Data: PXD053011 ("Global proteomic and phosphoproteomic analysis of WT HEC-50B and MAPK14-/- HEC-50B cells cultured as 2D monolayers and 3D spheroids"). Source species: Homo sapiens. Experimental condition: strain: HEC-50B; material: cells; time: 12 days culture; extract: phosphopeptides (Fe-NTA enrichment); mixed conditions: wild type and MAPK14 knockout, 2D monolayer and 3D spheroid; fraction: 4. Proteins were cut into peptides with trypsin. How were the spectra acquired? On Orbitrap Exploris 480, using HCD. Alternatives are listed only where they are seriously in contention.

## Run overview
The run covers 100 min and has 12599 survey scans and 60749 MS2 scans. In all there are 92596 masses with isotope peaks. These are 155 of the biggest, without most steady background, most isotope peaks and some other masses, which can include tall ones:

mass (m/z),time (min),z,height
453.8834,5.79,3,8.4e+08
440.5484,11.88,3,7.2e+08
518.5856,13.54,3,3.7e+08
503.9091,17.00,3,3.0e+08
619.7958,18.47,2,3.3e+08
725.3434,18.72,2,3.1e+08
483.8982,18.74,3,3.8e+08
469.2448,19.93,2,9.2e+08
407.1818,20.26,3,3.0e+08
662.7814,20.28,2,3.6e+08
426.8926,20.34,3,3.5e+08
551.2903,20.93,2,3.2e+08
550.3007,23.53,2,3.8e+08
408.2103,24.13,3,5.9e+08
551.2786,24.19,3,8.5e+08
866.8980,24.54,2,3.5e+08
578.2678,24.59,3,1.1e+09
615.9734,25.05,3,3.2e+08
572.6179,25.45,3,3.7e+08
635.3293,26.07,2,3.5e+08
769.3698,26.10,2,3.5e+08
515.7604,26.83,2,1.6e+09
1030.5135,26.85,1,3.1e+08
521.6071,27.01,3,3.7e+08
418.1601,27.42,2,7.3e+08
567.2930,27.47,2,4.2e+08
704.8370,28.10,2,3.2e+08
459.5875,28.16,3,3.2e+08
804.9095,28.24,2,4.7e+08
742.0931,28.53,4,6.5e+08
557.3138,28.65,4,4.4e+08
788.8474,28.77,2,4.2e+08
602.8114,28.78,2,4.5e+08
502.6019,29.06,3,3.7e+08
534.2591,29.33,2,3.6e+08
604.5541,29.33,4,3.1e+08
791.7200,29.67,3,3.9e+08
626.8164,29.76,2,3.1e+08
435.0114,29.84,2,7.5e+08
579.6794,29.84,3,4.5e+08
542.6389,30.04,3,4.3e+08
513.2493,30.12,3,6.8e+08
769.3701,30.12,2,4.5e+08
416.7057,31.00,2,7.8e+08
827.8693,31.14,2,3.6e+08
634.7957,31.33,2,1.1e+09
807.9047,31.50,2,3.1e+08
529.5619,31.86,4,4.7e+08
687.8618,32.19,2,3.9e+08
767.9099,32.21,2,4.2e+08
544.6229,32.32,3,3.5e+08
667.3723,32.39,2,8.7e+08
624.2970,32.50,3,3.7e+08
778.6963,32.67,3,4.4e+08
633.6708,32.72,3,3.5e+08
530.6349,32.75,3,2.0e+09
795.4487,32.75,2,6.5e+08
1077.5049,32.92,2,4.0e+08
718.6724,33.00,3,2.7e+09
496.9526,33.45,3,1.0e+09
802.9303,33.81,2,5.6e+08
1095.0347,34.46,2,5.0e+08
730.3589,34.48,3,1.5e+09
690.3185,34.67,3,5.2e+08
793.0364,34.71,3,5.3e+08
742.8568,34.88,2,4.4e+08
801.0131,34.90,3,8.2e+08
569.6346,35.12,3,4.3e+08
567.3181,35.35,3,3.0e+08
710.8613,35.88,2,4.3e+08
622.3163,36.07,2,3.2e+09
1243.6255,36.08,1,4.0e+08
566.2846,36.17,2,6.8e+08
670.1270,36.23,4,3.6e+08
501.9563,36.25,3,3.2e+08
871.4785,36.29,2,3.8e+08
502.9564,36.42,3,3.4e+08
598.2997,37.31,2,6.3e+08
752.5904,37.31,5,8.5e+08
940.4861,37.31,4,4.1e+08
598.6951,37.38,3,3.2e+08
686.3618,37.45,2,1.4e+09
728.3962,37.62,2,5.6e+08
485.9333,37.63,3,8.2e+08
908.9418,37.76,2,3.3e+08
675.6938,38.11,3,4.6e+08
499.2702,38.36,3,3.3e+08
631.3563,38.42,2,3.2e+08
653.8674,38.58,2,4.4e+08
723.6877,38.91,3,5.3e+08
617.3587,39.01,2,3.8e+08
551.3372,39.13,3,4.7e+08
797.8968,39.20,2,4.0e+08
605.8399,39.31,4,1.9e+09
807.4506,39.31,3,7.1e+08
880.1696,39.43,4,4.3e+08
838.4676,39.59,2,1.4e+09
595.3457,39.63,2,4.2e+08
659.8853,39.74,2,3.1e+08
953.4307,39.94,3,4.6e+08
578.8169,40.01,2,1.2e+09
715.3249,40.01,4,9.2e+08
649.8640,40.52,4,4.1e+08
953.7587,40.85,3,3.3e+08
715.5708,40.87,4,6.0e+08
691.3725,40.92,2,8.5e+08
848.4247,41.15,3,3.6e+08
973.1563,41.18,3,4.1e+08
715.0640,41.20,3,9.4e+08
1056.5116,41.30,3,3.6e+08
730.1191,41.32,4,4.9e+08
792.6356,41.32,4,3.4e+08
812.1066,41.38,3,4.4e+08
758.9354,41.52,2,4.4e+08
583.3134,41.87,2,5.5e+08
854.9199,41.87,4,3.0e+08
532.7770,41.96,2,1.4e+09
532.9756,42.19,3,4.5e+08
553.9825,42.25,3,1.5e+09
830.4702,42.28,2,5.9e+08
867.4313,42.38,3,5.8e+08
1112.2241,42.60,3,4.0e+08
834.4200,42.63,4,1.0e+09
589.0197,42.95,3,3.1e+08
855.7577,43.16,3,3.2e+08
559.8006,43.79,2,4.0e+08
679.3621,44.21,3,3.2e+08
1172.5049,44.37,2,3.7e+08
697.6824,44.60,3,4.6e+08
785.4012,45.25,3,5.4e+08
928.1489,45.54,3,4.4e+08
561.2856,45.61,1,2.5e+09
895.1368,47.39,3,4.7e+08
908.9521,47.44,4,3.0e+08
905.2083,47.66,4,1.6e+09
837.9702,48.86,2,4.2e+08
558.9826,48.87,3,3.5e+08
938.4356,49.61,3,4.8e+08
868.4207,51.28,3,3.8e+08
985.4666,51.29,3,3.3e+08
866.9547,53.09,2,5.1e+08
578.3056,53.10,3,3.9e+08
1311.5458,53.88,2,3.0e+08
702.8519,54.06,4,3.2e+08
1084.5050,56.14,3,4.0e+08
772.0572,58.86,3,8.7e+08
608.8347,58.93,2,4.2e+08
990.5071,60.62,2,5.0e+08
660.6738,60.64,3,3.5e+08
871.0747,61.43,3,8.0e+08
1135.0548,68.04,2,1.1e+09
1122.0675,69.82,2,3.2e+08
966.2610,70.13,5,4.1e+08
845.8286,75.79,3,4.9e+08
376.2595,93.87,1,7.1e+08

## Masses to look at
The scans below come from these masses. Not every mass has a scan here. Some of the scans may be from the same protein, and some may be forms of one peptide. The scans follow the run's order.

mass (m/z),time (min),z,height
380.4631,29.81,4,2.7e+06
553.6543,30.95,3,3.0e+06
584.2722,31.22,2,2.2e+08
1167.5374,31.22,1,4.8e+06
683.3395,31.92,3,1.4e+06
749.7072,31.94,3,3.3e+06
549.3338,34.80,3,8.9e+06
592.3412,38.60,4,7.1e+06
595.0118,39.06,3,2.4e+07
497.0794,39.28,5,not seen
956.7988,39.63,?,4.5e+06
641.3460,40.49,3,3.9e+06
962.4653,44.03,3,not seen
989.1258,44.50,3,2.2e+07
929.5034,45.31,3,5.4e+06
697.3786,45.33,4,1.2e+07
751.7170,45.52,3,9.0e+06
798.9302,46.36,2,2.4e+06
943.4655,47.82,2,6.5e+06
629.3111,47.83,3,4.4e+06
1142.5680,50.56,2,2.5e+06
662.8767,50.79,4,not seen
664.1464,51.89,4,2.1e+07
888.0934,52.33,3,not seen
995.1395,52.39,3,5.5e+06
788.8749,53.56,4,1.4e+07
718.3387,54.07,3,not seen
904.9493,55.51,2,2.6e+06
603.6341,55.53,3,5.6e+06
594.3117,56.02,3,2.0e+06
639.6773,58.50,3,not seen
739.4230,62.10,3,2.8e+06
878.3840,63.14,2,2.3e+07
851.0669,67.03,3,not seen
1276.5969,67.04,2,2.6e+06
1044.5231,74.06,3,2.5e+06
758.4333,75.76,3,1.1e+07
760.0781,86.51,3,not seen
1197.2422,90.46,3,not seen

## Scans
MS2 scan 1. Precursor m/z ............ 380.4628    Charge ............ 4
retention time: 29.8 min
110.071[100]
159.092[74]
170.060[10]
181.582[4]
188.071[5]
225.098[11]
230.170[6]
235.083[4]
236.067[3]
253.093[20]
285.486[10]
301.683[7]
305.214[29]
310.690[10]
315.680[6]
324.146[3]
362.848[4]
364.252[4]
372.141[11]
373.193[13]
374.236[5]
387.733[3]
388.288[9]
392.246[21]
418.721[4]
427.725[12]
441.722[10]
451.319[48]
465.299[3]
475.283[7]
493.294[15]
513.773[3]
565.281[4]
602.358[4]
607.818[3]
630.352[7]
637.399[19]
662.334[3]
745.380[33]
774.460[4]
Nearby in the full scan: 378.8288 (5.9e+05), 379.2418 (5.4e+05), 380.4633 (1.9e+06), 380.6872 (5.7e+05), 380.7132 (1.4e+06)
Potential peptides:
* (tmtpro)-STHDHWK(tmtpro) [confident]
Fragment assignments: Imm-H = 110.071, Imm-W = 159.092, internal HD-CO = 225.098, internal HD = 253.093, whole tag = 305.214, y2-NH3++ = 310.690, b3++ = 315.680, internal HW = 324.146, a1 = 364.252, b4++ = 373.193, y3++ = 387.733, b1 = 392.246, b5++ = 441.722, y1 = 451.319, a2 = 465.299, b2-H2O = 475.283, b2 = 493.294, y5++ = 513.773, a3 = 602.358, b3 = 630.352, y2 = 637.399, b4 = 745.380, y3 = 774.460

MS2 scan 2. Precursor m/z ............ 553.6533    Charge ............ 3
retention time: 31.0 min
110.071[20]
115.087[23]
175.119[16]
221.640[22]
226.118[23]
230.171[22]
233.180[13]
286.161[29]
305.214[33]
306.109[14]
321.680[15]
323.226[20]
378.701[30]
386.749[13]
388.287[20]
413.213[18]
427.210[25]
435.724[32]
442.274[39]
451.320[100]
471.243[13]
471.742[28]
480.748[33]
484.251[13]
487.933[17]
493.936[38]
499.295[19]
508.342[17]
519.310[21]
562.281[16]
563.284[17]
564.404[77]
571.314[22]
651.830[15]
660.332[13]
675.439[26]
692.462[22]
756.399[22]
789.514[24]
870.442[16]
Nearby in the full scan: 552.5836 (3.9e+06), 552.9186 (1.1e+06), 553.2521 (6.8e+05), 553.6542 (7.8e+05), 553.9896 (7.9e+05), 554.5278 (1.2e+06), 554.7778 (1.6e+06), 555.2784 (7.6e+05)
Potential peptides:
* (tmtpro)-HEANNPQLK(tmtpro) [confident]
Fragment assignments: Imm-H = 110.071, b1++ = 221.640, internal PQ = 226.118, b2++ = 286.161, whole tag = 305.214, b3++ = 321.680, b4++ = 378.701, y4-NH3++ = 386.749, b5-NH3++ = 427.210, b5++ = 435.724, b1 = 442.274, y1 = 451.320, b6++ = 484.251, y2 = 564.404, b2 = 571.314, y3-NH3 = 675.439, y3 = 692.462, b4 = 756.399, y4 = 789.514, b5 = 870.442

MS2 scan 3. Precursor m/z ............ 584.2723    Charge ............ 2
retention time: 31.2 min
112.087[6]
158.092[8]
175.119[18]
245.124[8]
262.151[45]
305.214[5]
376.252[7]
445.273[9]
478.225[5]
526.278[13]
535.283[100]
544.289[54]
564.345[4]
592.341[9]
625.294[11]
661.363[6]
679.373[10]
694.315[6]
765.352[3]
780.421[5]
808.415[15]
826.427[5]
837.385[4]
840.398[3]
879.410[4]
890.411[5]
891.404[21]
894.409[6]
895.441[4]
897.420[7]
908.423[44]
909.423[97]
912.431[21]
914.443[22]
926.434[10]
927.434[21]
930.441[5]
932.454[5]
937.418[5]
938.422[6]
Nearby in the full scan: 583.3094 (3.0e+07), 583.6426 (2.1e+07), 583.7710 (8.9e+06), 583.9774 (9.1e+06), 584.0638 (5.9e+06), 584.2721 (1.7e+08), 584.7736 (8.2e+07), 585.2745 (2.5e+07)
Potential peptides:
* (tmtpro)-AS(ph)FSESR [confident]
Fragment assignments: Imm-R-NH3 = 112.087, y1-NH3 = 158.092, y1 = 175.119, y2-NH3 = 245.124, y2 = 262.151, whole tag = 305.214, b1 = 376.252, b2-H3PO4 = 445.273, y4 = 478.225, precursor-H3PO4++ = 535.283, b3-H3PO4 = 592.341, y5 = 625.294, b4-H3PO4 = 679.373, y6-H3PO4 = 694.315, b5-H3PO4 = 808.415, b6-H3PO4 = 895.441

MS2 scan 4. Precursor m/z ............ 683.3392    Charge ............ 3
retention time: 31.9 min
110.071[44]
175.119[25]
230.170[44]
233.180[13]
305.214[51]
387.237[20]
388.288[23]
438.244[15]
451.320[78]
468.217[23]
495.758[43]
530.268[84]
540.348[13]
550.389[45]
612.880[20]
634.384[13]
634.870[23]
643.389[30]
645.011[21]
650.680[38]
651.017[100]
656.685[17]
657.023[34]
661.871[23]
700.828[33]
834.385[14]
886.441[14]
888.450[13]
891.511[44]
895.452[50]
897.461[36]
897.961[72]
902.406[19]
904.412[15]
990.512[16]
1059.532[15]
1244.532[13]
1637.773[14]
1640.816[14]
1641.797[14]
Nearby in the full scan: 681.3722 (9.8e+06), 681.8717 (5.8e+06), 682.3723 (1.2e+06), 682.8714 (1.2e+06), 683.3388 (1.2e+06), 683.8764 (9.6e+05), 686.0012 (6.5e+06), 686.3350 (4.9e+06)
Potential peptides:
* (tmtpro)-YNRHDS(ph)PEDVK(tmtpro) [confident]
Fragment assignments: Imm-H = 110.071, whole tag = 305.214, b4++ = 438.244, y1 = 451.320, b5++ = 495.758, b6-H3PO4++ = 530.268, y2 = 550.389, precursor-H3PO4+++ = 650.680, b9-H3PO4++ = 700.828, y5 = 891.511, b5 = 990.512, b6-H3PO4 = 1059.532

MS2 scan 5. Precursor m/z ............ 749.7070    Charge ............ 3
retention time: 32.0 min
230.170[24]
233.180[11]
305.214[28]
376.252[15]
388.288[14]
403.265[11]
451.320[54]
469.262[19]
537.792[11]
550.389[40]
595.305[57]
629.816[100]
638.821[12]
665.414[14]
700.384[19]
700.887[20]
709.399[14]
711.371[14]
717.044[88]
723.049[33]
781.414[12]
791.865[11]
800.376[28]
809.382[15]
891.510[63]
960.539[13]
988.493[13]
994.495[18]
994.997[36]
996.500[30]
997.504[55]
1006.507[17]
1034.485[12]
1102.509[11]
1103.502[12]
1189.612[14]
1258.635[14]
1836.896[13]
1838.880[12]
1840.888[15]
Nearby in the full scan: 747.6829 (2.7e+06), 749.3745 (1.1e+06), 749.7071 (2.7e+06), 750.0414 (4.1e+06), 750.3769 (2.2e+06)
Against scan 4, this peptide measures about 199.10 Da heavier. The two peak together, so the shorter may have broken off the longer in the ion source. Shared peaks include scan 4's y1, y2 and y5. Moved by the same mass, divided by the ion's charge: scan 4's b4++ to 537.792 (b6++ here), b5 to 1189.612 (b7 here), b5++ to 595.305 (b7++ here).
Potential peptides:
* (tmtpro)-AQYNRHDS(ph)PEDVK(tmtpro) [confident]
Fragment assignments: whole tag = 305.214, b1 = 376.252, y1 = 451.320, b5++ = 469.262, b6++ = 537.792, y2 = 550.389, b7++ = 595.305, b8-H3PO4++ = 629.816, y3 = 665.414, precursor-H3PO4+++ = 717.044, b4 = 781.414, b11-H3PO4++ = 800.376, y5 = 891.510, y6-H3PO4 = 960.539, b7 = 1189.612, b8-H3PO4 = 1258.635

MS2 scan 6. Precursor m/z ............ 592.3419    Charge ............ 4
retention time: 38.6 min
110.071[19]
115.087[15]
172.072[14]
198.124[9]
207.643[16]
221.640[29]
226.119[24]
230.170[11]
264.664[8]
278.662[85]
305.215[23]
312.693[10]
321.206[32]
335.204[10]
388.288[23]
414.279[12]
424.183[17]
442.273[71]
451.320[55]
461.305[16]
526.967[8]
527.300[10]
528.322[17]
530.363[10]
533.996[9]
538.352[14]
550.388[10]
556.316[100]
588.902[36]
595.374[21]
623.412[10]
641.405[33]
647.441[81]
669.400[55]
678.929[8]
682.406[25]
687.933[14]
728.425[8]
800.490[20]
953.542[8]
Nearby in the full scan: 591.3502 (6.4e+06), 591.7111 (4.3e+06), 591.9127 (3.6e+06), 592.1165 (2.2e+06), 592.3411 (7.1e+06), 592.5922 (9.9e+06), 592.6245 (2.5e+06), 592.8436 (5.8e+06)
Potential peptides:
* (tmtpro)-HNIPQES(ph)PK(tmtpro)PVK(tmtpro) [confident]
Fragment assignments: Imm-H = 110.071, internal PQ-CO = 198.124, b1++ = 221.640, internal PQ = 226.119, b2++ = 278.662, whole tag = 305.215, b3++ = 335.204, a1 = 414.279, b1 = 442.273, y1 = 451.320, a2 = 528.322, internal PK(tmtpro) = 530.363, y2 = 550.388, b2 = 556.316, y5++ = 588.902, y6-H3PO4++ = 623.412, a3 = 641.405, y3 = 647.441, b3 = 669.400, y7-H3PO4++ = 687.933, y9-H3PO4++ = 800.490

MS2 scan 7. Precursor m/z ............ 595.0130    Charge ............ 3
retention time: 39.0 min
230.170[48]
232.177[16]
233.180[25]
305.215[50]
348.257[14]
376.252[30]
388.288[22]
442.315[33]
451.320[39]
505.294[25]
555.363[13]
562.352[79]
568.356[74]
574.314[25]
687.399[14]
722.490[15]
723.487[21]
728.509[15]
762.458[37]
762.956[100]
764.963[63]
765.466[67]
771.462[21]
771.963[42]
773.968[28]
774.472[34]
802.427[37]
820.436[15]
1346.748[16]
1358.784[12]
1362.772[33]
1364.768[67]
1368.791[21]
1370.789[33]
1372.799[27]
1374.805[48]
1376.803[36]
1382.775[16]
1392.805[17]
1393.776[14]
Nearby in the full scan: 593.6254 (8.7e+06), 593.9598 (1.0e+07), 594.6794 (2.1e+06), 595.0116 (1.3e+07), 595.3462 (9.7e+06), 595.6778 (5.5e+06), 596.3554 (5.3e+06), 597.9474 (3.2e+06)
Potential peptides:
* (tmtpro)-AES(ph)IDK(tmtpro)K(tmtpro) [confident]
Fragment assignments: whole tag = 305.215, a1 = 348.257, b1 = 376.252, y2++ = 442.315, y1 = 451.320, b2 = 505.294, precursor-H3PO4+++ = 562.352, b3-H3PO4 = 574.314, b4-H3PO4 = 687.399, b5-H3PO4 = 802.427

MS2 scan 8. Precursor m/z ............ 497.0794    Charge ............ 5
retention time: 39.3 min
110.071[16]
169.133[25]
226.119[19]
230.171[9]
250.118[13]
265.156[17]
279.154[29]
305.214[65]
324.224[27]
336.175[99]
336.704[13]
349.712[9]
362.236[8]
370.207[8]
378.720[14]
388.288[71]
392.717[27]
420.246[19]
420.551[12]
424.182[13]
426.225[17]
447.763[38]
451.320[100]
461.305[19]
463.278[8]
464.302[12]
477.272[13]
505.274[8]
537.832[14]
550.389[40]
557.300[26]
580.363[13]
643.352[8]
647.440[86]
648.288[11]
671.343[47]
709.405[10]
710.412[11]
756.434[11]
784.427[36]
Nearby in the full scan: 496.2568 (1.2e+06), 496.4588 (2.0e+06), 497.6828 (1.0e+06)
Relative to scan 6, the neutral mass is about 115.02 Da heavier. Shared peaks include scan 6's y1, y2 and y3. Moved by the same mass, divided by the ion's charge: scan 6's b1 to 557.300 (b2 here), b1++ to 279.154 (b2++ here), b2 to 671.343 (b3 here), b2++ to 336.175 (b3++ here), b3 to 784.427 (b4 here).
Potential peptides:
* (tmtpro)-DHNIPQES(ph)PK(tmtpro)PVK(tmtpro) [confident]
Fragment assignments: Imm-H = 110.071, internal PQ = 226.119, b2++ = 279.154, whole tag = 305.214, y3++ = 324.224, b3++ = 336.175, b4++ = 392.717, y1 = 451.320, b6++ = 505.274, y2 = 550.389, b2 = 557.300, a3 = 643.352, y3 = 647.440, b3 = 671.343, a4 = 756.434, b4 = 784.427

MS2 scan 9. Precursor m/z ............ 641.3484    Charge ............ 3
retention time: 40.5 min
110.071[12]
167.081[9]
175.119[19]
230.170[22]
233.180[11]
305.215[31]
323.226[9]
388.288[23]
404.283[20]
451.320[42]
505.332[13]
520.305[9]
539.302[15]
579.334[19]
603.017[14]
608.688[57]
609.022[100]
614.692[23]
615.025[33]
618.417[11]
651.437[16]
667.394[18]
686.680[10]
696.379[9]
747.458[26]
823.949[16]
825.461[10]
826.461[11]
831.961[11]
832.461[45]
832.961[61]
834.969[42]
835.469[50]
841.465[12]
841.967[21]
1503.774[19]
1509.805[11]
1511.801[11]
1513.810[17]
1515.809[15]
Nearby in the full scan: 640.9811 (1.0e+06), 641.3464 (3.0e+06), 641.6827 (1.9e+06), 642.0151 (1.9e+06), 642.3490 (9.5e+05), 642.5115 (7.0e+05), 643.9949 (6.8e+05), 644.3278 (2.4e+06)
Potential peptides:
* (tmtpro)-VTLEARNS(ph)SEK(tmtpro) [confident]
Fragment assignments: whole tag = 305.215, b1 = 404.283, y1 = 451.320, b2 = 505.332, y7-H3PO4++ = 539.302, b8-H3PO4++ = 579.334, precursor-H3PO4+++ = 608.688, precursor-H3PO4+++ isotope = 609.022, b3 = 618.417, y3 = 667.394, b4 = 747.458

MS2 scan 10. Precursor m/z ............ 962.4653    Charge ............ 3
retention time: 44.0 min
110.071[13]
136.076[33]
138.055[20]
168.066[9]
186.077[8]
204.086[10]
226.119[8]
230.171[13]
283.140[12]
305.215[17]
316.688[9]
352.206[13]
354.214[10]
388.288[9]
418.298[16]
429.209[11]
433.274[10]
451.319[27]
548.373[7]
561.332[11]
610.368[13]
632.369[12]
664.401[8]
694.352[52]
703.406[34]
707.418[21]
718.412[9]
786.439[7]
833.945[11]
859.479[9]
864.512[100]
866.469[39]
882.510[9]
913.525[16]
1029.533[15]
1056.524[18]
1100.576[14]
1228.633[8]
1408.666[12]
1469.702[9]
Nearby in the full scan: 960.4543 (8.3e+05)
Potential peptides:
* (tmtpro)-QQAAYYAQTSPQGMPQHPPAPQGQ [probable]
Fragment assignments: Imm-H = 110.071, Imm-Y = 136.076, internal PQ = 226.119, internal PQG = 283.140, whole tag = 305.215, y4 = 429.209, b1 = 433.274, b2 = 561.332, b3 = 632.369, y7 = 694.352, b4 = 703.406, b5 = 866.469, b6 = 1029.533, y10 = 1056.524, b7 = 1100.576, b8 = 1228.633, y14 = 1469.702

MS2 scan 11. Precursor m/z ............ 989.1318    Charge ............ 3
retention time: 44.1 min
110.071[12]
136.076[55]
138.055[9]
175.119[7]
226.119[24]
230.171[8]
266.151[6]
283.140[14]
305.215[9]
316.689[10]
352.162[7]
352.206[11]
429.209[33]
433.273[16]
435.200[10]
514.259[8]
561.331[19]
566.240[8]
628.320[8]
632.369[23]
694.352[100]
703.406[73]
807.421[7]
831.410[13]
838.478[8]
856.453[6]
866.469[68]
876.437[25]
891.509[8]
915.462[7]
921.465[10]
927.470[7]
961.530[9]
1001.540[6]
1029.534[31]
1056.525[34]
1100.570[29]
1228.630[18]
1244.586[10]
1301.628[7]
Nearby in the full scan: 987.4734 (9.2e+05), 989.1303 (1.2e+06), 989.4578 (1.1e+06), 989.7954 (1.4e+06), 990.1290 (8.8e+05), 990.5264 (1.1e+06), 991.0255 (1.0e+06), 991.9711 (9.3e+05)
Relative to scan 10, the neutral mass is about 80.00 Da heavier. The peaks in common include scan 10's b4, b5, b6, b7, b8, y4, y7 and y10.
Potential peptides:
* (tmtpro)-QQAAYYAQTS(ph)PQGMPQHPPAPQGQ [likely]
* (tmtpro)-QQAAYYAQT(ph)SPQGMPQHPPAPQGQ [unlikely]
The fragments leave the site open.
Fragment assignments for the first candidate: Imm-H = 110.071, Imm-Y = 136.076, internal PQ = 226.119, internal PPA = 266.151, internal PQG = 283.140, whole tag = 305.215, y4 = 429.209, b1 = 433.273, b2 = 561.331, internal PQHPPA = 628.320, b3 = 632.369, y7 = 694.352, b4 = 703.406, y8 = 831.410, a5 = 838.478, b5 = 866.469, a6 = 1001.540, b6 = 1029.534, y10 = 1056.525, b7 = 1100.570, b8 = 1228.630, y12 = 1244.586

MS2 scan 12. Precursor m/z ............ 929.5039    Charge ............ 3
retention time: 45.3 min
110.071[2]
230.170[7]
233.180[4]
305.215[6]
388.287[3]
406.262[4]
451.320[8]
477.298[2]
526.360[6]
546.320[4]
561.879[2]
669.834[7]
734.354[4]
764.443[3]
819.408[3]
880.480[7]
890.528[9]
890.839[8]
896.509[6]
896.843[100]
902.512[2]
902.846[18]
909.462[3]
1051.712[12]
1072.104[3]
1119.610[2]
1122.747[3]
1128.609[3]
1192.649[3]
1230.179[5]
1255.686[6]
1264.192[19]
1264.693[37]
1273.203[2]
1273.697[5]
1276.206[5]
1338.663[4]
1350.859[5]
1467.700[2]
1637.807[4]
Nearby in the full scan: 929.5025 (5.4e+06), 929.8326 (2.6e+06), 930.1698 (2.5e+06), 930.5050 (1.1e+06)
Potential peptides:
* (tmtpro)-TAS(ph)FSESRADEVAPAK(tmtpro)K(tmtpro) [confident]
Fragment assignments: whole tag = 305.215, b1 = 406.262, y1 = 451.320, b2 = 477.298, y4++ = 526.360, b3-H3PO4 = 546.320, y5++ = 561.879, b10-H3PO4++ = 669.834, b11-H3PO4++ = 734.354, b13-H3PO4++ = 819.408, y11++ = 890.528, precursor-H3PO4+++ = 896.843, b6-H3PO4 = 909.462, y4 = 1051.712, y14++ = 1072.104, b16-H3PO4++ = 1119.610, y5 = 1122.747, b10-H3PO4 = 1338.663, y7 = 1350.859, b11-H3PO4 = 1467.700, b13-H3PO4 = 1637.807

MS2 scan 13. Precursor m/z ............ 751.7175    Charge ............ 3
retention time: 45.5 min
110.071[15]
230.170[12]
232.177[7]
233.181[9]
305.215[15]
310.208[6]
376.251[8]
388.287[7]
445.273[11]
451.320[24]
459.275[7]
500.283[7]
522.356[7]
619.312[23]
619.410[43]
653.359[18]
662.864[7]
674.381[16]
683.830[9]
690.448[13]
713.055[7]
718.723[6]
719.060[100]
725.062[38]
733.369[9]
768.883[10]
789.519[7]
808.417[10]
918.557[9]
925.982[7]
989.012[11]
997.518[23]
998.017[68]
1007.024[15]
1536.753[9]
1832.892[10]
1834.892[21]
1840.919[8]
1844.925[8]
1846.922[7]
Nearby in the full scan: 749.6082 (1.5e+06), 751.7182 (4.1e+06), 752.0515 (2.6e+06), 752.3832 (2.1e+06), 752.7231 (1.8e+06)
Potential peptides:
* (tmtpro)-AS(ph)FSESRADEVAPAK(tmtpro) [likely]
* (tmtpro)-ASFS(ph)ESRADEVAPAK(tmtpro) [unlikely]
The fragments leave the site open.
Fragment assignments for the first candidate: whole tag = 305.215, y3++ = 310.208, b1 = 376.251, b2-H3PO4 = 445.273, y1 = 451.320, y2 = 522.356, b9-H3PO4++ = 619.312, y3 = 619.410, y10++ = 674.381, b10-H3PO4++ = 683.830, y4 = 690.448, precursor-H3PO4+++ = 719.060, b11-H3PO4++ = 733.369, b12-H3PO4++ = 768.883, y5 = 789.519, b5-H3PO4 = 808.417, y6 = 918.557, b12-H3PO4 = 1536.753

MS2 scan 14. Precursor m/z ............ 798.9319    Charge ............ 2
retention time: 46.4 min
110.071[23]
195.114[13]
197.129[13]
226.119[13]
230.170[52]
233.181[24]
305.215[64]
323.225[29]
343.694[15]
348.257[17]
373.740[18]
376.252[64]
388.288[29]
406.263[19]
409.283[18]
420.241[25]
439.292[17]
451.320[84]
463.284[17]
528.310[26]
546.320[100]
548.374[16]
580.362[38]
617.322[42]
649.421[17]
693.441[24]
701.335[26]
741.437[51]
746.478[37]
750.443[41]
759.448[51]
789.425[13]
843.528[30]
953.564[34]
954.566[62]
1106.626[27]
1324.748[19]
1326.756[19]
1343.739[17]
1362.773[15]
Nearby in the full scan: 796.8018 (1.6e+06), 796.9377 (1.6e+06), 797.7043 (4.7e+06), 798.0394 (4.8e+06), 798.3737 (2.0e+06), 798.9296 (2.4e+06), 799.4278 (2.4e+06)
Potential peptides:
* (tmtpro)-AST(ph)PYIEK(tmtpro) [confident]
Fragment assignments: whole tag = 305.215, a1 = 348.257, b1 = 376.252, y4-NH3++ = 420.241, y1 = 451.320, b2 = 463.284, b3-H3PO4 = 546.320, y2 = 580.362, y3 = 693.441, y5 = 953.564

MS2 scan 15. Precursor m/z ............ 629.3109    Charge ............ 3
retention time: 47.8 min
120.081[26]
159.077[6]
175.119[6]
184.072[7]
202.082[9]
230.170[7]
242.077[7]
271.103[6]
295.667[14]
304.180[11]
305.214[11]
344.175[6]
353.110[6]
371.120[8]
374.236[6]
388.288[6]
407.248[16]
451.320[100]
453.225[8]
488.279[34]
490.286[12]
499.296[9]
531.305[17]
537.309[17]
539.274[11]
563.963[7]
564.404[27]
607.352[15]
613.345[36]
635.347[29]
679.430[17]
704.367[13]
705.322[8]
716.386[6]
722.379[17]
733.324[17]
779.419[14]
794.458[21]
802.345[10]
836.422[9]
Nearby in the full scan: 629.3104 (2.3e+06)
Potential peptides:
* (tmtpro)-S(ph)NFSNSADDIK(tmtpro) [confident]
Fragment assignments: Imm-F = 120.081, internal SA = 159.077, internal SN-H2O = 184.072, internal SN = 202.082, whole tag = 305.214, y1 = 451.320, b2-H3PO4 = 488.279, y2 = 564.404, b3-H3PO4 = 635.347, y3 = 679.430, b4-H3PO4 = 722.379, b3 = 733.324, y4 = 794.458, b4-H2O = 802.345, b5-H3PO4 = 836.422

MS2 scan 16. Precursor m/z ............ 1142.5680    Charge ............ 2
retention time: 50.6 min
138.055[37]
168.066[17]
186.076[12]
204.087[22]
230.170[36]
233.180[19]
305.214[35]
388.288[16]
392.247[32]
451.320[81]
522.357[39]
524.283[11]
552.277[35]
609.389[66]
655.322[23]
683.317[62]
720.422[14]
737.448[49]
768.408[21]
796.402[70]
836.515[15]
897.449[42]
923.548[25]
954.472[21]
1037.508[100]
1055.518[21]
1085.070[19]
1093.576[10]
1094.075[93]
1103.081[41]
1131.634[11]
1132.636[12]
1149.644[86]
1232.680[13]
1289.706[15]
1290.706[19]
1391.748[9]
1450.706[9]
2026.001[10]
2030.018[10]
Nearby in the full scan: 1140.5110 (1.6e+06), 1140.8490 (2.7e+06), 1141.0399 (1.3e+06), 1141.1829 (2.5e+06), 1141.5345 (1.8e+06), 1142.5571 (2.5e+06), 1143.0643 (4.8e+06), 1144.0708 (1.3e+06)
Potential peptides:
* (tmtpro)-SC(cam)MLTGT(ph)PESVQSAK(tmtpro) [confident]
Fragment assignments: whole tag = 305.214, b1 = 392.247, y1 = 451.320, y2 = 522.357, a2 = 524.283, b2 = 552.277, y3 = 609.389, a3 = 655.322, b3 = 683.317, y4-NH3 = 720.422, y4 = 737.448, a4 = 768.408, b4 = 796.402, y5 = 836.515, b5 = 897.449, y6 = 923.548, b6 = 954.472, b7-H3PO4 = 1037.508, precursor-H3PO4++ = 1093.576, y8-H2O = 1131.634, y8-H2O isotope = 1132.636, y8 = 1149.644, y9-H3PO4 = 1232.680, y10-H3PO4 = 1289.706, y10-H3PO4 isotope = 1290.706

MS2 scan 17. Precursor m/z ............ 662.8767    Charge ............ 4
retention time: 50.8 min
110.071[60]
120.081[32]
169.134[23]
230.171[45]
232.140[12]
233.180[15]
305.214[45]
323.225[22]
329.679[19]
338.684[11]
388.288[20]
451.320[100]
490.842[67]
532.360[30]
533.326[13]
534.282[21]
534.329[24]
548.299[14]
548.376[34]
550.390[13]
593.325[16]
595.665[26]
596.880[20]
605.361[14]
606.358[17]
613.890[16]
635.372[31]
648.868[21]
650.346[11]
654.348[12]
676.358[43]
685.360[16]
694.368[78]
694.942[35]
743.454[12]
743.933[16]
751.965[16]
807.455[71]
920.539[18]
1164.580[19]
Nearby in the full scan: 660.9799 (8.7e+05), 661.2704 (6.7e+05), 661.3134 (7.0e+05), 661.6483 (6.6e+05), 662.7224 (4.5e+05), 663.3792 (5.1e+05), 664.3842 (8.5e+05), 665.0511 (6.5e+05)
Potential peptides:
* (tmtpro)-NSSTIIQNPVET(ph)PK(tmtpro)K(tmtpro) [confident]
Fragment assignments: whole tag = 305.214, y1 = 451.320, y3++ = 490.842, y4-H3PO4++ = 532.360, b3 = 593.325, y5-H3PO4++ = 596.880, b4-H2O = 676.358, b4 = 694.368, y7-H3PO4++ = 694.942, y7++ = 743.933, y8-H3PO4++ = 751.965, b5 = 807.455, b6 = 920.539

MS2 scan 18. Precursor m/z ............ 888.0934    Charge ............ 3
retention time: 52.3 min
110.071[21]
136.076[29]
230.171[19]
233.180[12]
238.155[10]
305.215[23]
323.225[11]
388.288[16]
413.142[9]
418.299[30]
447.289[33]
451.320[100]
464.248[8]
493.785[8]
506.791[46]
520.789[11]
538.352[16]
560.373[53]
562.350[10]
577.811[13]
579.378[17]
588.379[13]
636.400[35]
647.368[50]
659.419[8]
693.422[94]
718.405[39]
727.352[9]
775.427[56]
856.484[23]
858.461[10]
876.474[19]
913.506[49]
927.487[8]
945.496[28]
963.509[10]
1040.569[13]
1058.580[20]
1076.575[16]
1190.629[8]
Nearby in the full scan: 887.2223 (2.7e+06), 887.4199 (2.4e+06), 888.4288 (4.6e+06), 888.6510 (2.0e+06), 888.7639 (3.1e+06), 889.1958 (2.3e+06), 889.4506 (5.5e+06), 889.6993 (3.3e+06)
Potential peptides:
* (tmtpro)-IGGDAGTSLNS(ph)NDYGYGGQK(tmtpro) [probable]
Fragment assignments: Imm-Y = 136.076, whole tag = 305.215, b1 = 418.299, y1 = 451.320, y2-NH3 = 562.350, y2 = 579.378, y3 = 636.400, b4 = 647.368, y4 = 693.422, b5 = 718.405, b6 = 775.427, y5 = 856.484, b7-H2O = 858.461, b7 = 876.474, y6 = 913.506, b8-H2O = 945.496, b8 = 963.509, b9-H2O = 1058.580, b10 = 1190.629

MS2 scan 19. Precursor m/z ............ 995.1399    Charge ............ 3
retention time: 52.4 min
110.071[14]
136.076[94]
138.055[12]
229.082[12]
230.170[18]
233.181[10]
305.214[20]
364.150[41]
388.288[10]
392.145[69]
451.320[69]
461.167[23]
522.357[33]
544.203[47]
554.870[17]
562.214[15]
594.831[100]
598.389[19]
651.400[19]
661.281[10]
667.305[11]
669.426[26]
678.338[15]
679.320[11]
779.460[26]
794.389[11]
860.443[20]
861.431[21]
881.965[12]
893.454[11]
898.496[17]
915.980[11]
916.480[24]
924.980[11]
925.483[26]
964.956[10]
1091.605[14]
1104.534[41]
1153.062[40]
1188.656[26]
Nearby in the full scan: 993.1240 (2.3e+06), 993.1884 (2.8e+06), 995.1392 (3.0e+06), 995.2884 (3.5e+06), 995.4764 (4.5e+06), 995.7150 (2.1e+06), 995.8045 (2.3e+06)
Potential peptides:
* (ac)-ADYSTVPPPSSGSAGGGGGGGGGGGVNDAFK(tmtpro) [probable]
Fragment assignments: Imm-Y = 136.076, b2 = 229.082, whole tag = 305.214, a3 = 364.150, b3 = 392.145, y1 = 451.320, b4-H2O = 461.167, b5-H2O = 562.214, y2 = 598.389, b6-H2O = 661.281, y3 = 669.426, y5 = 898.496, y24++ = 1104.534, y25++ = 1153.062

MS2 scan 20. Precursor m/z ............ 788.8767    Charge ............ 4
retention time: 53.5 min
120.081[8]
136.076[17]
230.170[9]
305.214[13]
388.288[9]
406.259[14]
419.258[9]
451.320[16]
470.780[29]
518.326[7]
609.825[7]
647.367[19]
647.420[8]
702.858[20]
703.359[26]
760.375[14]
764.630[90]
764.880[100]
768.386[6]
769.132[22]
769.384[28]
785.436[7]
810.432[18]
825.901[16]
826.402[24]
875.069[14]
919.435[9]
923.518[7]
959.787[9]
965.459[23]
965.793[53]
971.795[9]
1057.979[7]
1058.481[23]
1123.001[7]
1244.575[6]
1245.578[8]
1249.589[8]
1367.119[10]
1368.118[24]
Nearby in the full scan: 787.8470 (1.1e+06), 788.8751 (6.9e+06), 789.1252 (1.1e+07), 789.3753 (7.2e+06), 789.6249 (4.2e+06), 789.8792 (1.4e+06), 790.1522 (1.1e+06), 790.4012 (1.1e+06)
Potential peptides: unidentified

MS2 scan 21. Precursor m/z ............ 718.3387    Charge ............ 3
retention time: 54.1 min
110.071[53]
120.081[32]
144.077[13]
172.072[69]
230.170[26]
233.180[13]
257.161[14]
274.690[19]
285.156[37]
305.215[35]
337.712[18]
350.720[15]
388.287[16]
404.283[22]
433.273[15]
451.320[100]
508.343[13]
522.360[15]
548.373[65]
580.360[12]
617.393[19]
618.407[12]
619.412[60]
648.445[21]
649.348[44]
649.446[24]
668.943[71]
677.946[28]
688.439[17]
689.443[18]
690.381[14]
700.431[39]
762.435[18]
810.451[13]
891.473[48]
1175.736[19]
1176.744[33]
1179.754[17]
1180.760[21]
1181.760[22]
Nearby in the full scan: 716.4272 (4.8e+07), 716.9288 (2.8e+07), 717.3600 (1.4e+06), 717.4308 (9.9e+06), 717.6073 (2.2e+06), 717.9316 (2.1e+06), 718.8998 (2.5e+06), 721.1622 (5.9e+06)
Potential peptides:
* (tmtpro)-ENDC(cam)HDQSDEAPK(tmtpro) [unlikely]
Fragment assignments: Imm-H = 110.071, y2++ = 274.690, whole tag = 305.215, y1 = 451.320, y2 = 548.373, y3 = 619.412

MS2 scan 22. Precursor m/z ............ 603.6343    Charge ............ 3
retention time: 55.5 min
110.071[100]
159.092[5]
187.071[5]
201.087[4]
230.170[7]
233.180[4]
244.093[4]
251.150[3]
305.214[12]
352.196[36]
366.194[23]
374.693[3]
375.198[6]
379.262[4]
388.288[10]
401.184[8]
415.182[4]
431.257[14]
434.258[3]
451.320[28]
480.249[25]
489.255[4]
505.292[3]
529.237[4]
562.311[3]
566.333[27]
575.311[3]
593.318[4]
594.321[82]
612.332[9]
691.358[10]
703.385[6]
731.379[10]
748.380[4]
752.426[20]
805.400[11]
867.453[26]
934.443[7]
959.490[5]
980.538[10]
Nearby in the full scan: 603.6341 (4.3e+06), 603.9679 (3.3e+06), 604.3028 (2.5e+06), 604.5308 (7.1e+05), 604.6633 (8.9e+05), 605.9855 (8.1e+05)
Potential peptides:
* (tmtpro)-GS(ph)YHLDWDK(tmtpro) [confident]
Fragment assignments: Imm-H = 110.071, Imm-W = 159.092, internal HL = 251.150, whole tag = 305.214, b4-H3PO4++ = 366.194, b4++ = 415.182, b2-H3PO4 = 431.257, y1 = 451.320, b6-H3PO4++ = 480.249, b2 = 529.237, b3-H3PO4 = 594.321, b4-H3PO4 = 731.379, y3 = 752.426, y4 = 867.453, b6-H3PO4 = 959.490, y5 = 980.538

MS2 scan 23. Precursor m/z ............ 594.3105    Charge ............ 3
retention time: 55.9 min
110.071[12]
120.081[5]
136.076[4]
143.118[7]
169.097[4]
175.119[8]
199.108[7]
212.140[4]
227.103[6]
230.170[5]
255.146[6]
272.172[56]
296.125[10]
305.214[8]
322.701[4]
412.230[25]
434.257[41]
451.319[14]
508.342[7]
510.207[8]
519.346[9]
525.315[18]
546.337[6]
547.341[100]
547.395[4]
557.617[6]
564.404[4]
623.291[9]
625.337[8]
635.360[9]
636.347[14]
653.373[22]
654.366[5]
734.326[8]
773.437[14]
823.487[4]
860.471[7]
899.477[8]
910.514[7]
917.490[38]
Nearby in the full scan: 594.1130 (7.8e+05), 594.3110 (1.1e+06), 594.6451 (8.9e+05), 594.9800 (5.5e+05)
Potential peptides:
* (tmtpro)-ELPESGIQLGT(ph)PR [confident]
Fragment assignments: y1 = 175.119, internal PE-CO = 199.108, internal PE = 227.103, y2-NH3 = 255.146, y2 = 272.172, whole tag = 305.214, y4-H3PO4 = 412.230, b1 = 434.257, y4 = 510.207, a2 = 519.346, y5-H3PO4 = 525.315, b2 = 547.341, y5 = 623.291, y6-H3PO4 = 653.373, y6-NH3 = 734.326, b4 = 773.437, y8-H3PO4 = 823.487, b5 = 860.471, b6-H2O = 899.477, y9-H3PO4 = 910.514, b6 = 917.490

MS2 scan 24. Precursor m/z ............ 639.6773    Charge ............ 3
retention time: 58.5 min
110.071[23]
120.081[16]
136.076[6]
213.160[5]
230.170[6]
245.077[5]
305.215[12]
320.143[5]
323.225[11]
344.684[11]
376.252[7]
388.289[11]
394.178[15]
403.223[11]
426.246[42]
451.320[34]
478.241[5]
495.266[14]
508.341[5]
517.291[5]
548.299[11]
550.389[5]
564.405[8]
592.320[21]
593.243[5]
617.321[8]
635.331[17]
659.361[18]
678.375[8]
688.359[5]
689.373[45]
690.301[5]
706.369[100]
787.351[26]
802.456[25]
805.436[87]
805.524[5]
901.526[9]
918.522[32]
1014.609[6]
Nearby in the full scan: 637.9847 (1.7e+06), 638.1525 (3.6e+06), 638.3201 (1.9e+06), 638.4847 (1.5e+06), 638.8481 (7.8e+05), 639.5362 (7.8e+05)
Potential peptides:
* (tmtpro)-AGDSAVLVLPPS(ph)PGPR [confident]
Fragment assignments: internal VL = 213.160, whole tag = 305.215, b1 = 376.252, y7++ = 394.178, y4 = 426.246, y5-H3PO4 = 495.266, b3 = 548.299, y6-H3PO4 = 592.320, y5 = 593.243, b4-H2O = 617.321, b4 = 635.331, a5 = 678.375, b5-H2O = 688.359, y7-H3PO4 = 689.373, y6 = 690.301, b5 = 706.369, y7 = 787.351, y8-H3PO4 = 802.456, b6 = 805.436, y9-H3PO4 = 901.526, b7 = 918.522, y10-H3PO4 = 1014.609

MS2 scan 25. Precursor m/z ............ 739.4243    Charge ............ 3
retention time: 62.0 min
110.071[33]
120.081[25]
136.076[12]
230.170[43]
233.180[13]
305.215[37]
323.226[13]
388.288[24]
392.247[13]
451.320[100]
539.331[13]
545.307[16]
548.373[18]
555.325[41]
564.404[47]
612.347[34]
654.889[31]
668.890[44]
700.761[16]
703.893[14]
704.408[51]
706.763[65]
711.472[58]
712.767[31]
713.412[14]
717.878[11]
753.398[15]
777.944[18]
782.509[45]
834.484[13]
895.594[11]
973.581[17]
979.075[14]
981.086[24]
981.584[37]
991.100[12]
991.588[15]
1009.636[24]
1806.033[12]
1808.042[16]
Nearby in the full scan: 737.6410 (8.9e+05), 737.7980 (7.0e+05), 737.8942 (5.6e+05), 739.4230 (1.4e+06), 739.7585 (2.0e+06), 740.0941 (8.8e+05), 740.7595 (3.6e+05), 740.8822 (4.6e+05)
Potential peptides:
* (tmtpro)-SK(tmtpro)S(ph)TDNLAFLK(tmtpro) [possible]
* (tmtpro)-SK(tmtpro)ST(ph)DNLAFLK(tmtpro) [unlikely]
* (tmtpro)-S(ph)K(tmtpro)STDNLAFLK(tmtpro) [unlikely]
The fragments leave the site open.
Fragment assignments for the first candidate: Imm-F = 120.081, whole tag = 305.215, b1 = 392.247, y1 = 451.320, b5-H3PO4++ = 555.325, y2 = 564.404, b6-H3PO4++ = 612.347, b7-H3PO4++ = 668.890, b8-H3PO4++ = 704.408, precursor-H3PO4+++ = 706.763, y3 = 711.472, b7++ = 717.878, b8++ = 753.398, b9-H3PO4++ = 777.944, y4 = 782.509, b10-H3PO4++ = 834.484, y5 = 895.594, y6 = 1009.636

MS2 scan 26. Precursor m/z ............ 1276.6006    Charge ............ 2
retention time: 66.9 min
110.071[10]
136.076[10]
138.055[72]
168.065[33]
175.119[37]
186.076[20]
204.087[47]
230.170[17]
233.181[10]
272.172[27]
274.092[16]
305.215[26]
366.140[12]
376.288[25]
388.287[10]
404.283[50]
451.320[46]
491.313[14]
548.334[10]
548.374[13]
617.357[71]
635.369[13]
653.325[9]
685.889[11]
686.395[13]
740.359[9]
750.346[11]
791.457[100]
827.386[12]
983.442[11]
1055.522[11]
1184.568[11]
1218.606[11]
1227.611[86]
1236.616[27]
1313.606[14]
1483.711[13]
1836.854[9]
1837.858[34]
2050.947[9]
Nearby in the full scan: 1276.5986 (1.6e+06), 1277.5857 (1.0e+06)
Potential peptides:
* (tmtpro)-VSGS(ph)PEQAVEENLSSYSLDR selected as M+1 [probable]
Fragment assignments: Imm-Y = 136.076, y1 = 175.119, whole tag = 305.215, a1 = 376.288, b1 = 404.283, b2 = 491.313, b3 = 548.334, b4-H3PO4 = 617.357, y5 = 653.325, y6 = 740.359, y7 = 827.386, y16 = 1836.854, y16 isotope = 1837.858

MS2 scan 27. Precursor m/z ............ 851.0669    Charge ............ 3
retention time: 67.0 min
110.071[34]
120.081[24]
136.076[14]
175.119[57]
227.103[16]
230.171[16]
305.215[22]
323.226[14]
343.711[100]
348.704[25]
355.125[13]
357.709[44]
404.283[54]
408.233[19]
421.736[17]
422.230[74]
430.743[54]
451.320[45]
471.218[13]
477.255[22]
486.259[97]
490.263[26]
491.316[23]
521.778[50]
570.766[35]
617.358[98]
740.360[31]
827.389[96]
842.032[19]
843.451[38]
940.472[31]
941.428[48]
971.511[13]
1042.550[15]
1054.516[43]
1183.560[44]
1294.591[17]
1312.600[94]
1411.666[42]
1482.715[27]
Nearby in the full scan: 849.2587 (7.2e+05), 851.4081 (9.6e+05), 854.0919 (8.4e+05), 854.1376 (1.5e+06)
Potential peptides:
* (tmtpro)-VSGS(ph)PEQAVEENLSSYSLDR [confident]
Fragment assignments: Imm-Y = 136.076, y1 = 175.119, internal PE = 227.103, whole tag = 305.215, b1 = 404.283, y4 = 490.263, b2 = 491.316, b4-H3PO4 = 617.358, y6 = 740.360, y7 = 827.389, b6-H3PO4 = 843.451, y8 = 940.472, b6 = 941.428, b7-H3PO4 = 971.511, b8-H3PO4 = 1042.550, y9 = 1054.516, y10 = 1183.560, y11-H2O = 1294.591, y11 = 1312.600, y12 = 1411.666, y13 = 1482.715

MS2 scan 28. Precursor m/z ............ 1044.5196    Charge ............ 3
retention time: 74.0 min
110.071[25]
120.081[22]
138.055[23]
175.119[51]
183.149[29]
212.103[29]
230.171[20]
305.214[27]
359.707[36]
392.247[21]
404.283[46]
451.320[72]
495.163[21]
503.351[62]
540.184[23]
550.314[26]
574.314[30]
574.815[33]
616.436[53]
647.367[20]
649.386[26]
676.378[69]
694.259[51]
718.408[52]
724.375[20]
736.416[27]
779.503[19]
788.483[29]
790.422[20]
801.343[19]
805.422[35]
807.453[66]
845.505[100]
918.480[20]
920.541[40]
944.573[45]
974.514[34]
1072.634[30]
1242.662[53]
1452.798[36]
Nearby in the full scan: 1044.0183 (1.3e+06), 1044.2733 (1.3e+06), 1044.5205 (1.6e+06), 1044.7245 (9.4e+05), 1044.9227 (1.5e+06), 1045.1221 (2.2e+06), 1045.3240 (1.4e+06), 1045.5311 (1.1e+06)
Potential peptides:
* (tmtpro)-DNLAQQS(ph)FNMEQANYTIQSLK(tmtpro) [possible]
* (tmtpro)-DNLAQQSFNMEQANYT(ph)IQSLK(tmtpro) [unlikely]
* (tmtpro)-DNLAQQSFNMEQANYTIQS(ph)LK(tmtpro) [unlikely]
* (tmtpro)-DNLAQQSFNMEQANY(ph)TIQSLK(tmtpro) [unlikely]
The fragments leave the site open.
Fragment assignments for the first candidate: Imm-F = 120.081, whole tag = 305.214, a1 = 392.247, y1 = 451.320, b3 = 647.367, b4 = 718.408, y4 = 779.503, b6 = 974.514, y10-NH3 = 1452.798

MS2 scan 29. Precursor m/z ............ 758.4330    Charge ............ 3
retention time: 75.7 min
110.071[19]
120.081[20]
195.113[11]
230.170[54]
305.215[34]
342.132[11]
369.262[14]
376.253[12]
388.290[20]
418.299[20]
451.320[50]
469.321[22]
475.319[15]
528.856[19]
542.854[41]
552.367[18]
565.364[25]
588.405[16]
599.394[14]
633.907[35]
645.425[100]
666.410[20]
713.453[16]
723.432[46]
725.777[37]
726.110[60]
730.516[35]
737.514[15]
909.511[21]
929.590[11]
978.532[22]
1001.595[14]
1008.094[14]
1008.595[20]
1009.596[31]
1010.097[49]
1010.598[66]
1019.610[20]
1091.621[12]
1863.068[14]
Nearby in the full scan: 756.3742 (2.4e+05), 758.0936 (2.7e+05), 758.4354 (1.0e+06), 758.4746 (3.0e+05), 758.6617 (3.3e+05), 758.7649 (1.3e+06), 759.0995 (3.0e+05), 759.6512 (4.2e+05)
Potential peptides:
* (tmtpro)-K(tmtpro)LSFLS(ph)WGTNK(tmtpro) [confident]
Fragment assignments: Imm-F = 120.081, whole tag = 305.215, b1++ = 369.262, y1 = 451.320, b3++ = 469.321, b4++ = 542.854, y2 = 565.364, b5++ = 599.394, b6-H3PO4++ = 633.907, y3 = 666.410, y4 = 723.432, precursor-H3PO4+++ = 725.777, precursor-H3PO4+++ isotope = 726.110, b1 = 737.514, y5 = 909.511, y6-H3PO4 = 978.532, y7-H3PO4 = 1091.621

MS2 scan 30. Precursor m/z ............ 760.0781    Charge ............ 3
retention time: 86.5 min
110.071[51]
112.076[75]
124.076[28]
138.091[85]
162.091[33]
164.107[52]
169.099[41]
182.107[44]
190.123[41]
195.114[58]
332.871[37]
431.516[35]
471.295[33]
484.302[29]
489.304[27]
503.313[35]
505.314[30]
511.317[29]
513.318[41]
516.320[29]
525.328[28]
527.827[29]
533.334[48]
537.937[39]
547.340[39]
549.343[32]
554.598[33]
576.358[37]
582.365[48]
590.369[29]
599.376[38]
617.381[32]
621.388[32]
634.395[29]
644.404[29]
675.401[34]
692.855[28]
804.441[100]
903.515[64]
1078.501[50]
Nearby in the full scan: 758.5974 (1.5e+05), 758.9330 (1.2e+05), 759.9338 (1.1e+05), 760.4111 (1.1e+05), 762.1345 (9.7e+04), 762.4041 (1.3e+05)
Potential peptides:
* (tmtpro)-ELQEVIALTSQELEESR [probable]
Fragment assignments: b2 = 547.340, b3 = 675.401, b4 = 804.441, b5 = 903.515, y9 = 1078.501

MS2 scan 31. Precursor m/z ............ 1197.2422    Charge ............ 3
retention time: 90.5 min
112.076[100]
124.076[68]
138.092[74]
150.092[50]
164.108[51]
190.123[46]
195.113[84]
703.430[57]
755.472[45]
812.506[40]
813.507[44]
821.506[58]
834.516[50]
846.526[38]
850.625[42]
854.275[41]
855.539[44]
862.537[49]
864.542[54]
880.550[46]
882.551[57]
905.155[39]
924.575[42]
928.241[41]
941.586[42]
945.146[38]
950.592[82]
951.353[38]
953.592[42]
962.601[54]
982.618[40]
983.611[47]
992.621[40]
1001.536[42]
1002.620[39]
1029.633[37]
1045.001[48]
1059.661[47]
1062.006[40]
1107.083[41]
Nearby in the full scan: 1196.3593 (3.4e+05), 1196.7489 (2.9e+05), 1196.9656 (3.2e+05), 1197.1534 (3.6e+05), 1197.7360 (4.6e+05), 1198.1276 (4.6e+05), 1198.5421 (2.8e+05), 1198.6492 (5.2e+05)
Potential peptides: no reliable match

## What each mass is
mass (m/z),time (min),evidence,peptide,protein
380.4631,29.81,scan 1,(tmtpro)-STHDHWK(tmtpro),PPA1
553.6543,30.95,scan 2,(tmtpro)-HEANNPQLK(tmtpro),STIP1
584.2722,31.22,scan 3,(tmtpro)-AS(ph)FSESR,ACLY
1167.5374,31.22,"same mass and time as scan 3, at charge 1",(tmtpro)-AS(ph)FSESR,ACLY
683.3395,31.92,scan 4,(tmtpro)-YNRHDS(ph)PEDVK(tmtpro),STIP1
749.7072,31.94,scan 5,(tmtpro)-AQYNRHDS(ph)PEDVK(tmtpro),STIP1
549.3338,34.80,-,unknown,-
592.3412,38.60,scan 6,(tmtpro)-HNIPQES(ph)PK(tmtpro)PVK(tmtpro),MYH10 (or a close relative)
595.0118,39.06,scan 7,(tmtpro)-AES(ph)IDK(tmtpro)K(tmtpro),CHMP5
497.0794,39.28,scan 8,(tmtpro)-DHNIPQES(ph)PK(tmtpro)PVK(tmtpro),MYH10 (or a close relative)
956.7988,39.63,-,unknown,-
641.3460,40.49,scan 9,(tmtpro)-VTLEARNS(ph)SEK(tmtpro),COIL
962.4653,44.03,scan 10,(tmtpro)-QQAAYYAQTSPQGMPQHPPAPQGQ,FUBP1
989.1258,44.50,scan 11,(tmtpro)-QQAAYYAQTS(ph)PQGMPQHPPAPQGQ (site uncertain),FUBP1
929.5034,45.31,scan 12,(tmtpro)-TAS(ph)FSESRADEVAPAK(tmtpro)K(tmtpro),ACLY
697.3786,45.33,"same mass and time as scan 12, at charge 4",(tmtpro)-TAS(ph)FSESRADEVAPAK(tmtpro)K(tmtpro),ACLY
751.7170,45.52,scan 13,(tmtpro)-AS(ph)FSESRADEVAPAK(tmtpro) (site uncertain),ACLY
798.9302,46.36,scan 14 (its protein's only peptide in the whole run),(tmtpro)-AST(ph)PYIEK(tmtpro),TBRG4 (rests on one peptide)
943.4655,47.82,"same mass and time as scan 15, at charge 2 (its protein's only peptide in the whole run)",(tmtpro)-S(ph)NFSNSADDIK(tmtpro),CBX5 (rests on one peptide)
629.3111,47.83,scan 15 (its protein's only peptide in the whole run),(tmtpro)-S(ph)NFSNSADDIK(tmtpro),CBX5 (rests on one peptide)
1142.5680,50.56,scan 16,(tmtpro)-SC(cam)MLTGT(ph)PESVQSAK(tmtpro),FUBP1
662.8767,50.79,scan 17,(tmtpro)-NSSTIIQNPVET(ph)PK(tmtpro)K(tmtpro),COIL
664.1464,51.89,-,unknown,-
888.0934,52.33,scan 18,(tmtpro)-IGGDAGTSLNS(ph)NDYGYGGQK(tmtpro),FUBP1
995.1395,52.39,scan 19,(ac)-ADYSTVPPPSSGSAGGGGGGGGGGGVNDAFK(tmtpro),FUBP1
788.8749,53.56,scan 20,unknown,-
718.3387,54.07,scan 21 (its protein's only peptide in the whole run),(tmtpro)-ENDC(cam)HDQSDEAPK(tmtpro) (only a guess),"LRP1, if the peptide is right (rests on one peptide)"
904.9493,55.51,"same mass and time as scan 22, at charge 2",(tmtpro)-GS(ph)YHLDWDK(tmtpro),TACC3
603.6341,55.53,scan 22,(tmtpro)-GS(ph)YHLDWDK(tmtpro),TACC3
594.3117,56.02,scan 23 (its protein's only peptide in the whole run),(tmtpro)-ELPESGIQLGT(ph)PR,EIF2B4 (rests on one peptide)
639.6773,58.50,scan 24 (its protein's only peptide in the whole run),(tmtpro)-AGDSAVLVLPPS(ph)PGPR,PDLIM2 (rests on one peptide)
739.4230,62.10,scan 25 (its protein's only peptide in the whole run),(tmtpro)-SK(tmtpro)S(ph)TDNLAFLK(tmtpro) (site uncertain),SPATA13 (rests on one peptide)
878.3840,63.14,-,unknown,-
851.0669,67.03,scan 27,(tmtpro)-VSGS(ph)PEQAVEENLSSYSLDR,TACC3
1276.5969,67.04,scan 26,(tmtpro)-VSGS(ph)PEQAVEENLSSYSLDR selected as M+1,TACC3
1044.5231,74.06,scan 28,(tmtpro)-DNLAQQS(ph)FNMEQANYTIQSLK(tmtpro) (site uncertain),CHMP5
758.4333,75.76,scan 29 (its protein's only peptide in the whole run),(tmtpro)-K(tmtpro)LSFLS(ph)WGTNK(tmtpro),RHPN2 (or a close relative) (rests on one peptide)
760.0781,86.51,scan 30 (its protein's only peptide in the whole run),(tmtpro)-ELQEVIALTSQELEESR,GOLGA3 (rests on one peptide)
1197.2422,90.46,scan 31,unknown,-

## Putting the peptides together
- Scans 2, 4 and 5: 3 peptides of Stress-induced-phosphoprotein 1 (STIP1, P31948). These scans cover residues 101-109 and 474-486 of its 543 residues.
- Scans 3, 12 and 13: 3 peptides of ATP-citrate synthase (ACLY, P53396). These scans cover residues 453-469 of its 1101 residues.
- Scans 6 and 8: 2 peptides of Isoform 2 of Myosin-10 (MYH10, P35580-2). These scans cover residues 207-219 of its 1992 residues. Each could also come from a close relative.
- Scans 7 and 28: 2 peptides of Charged multivesicular body protein 5 (CHMP5, Q9NZZ3). These scans cover residues 28-34 and 80-100 of its 219 residues.
- Scans 9 and 17: 2 peptides of Coilin (COIL, P38432). These scans cover residues 264-274 and 445-459 of its 576 residues.
- Scans 10, 11, 16, 18 and 19: 4 peptides of Far upstream element-binding protein 1 (FUBP1, Q96AE4). These scans cover residues 2-32, 45-64, 147-161 and 621-644 of its 644 residues.
- Scans 22, 26 and 27: 2 peptides of Transforming acidic coiled-coil-containing protein 3 (TACC3, Q9Y6A5). These scans cover residues 174-193 and 401-409 of its 838 residues.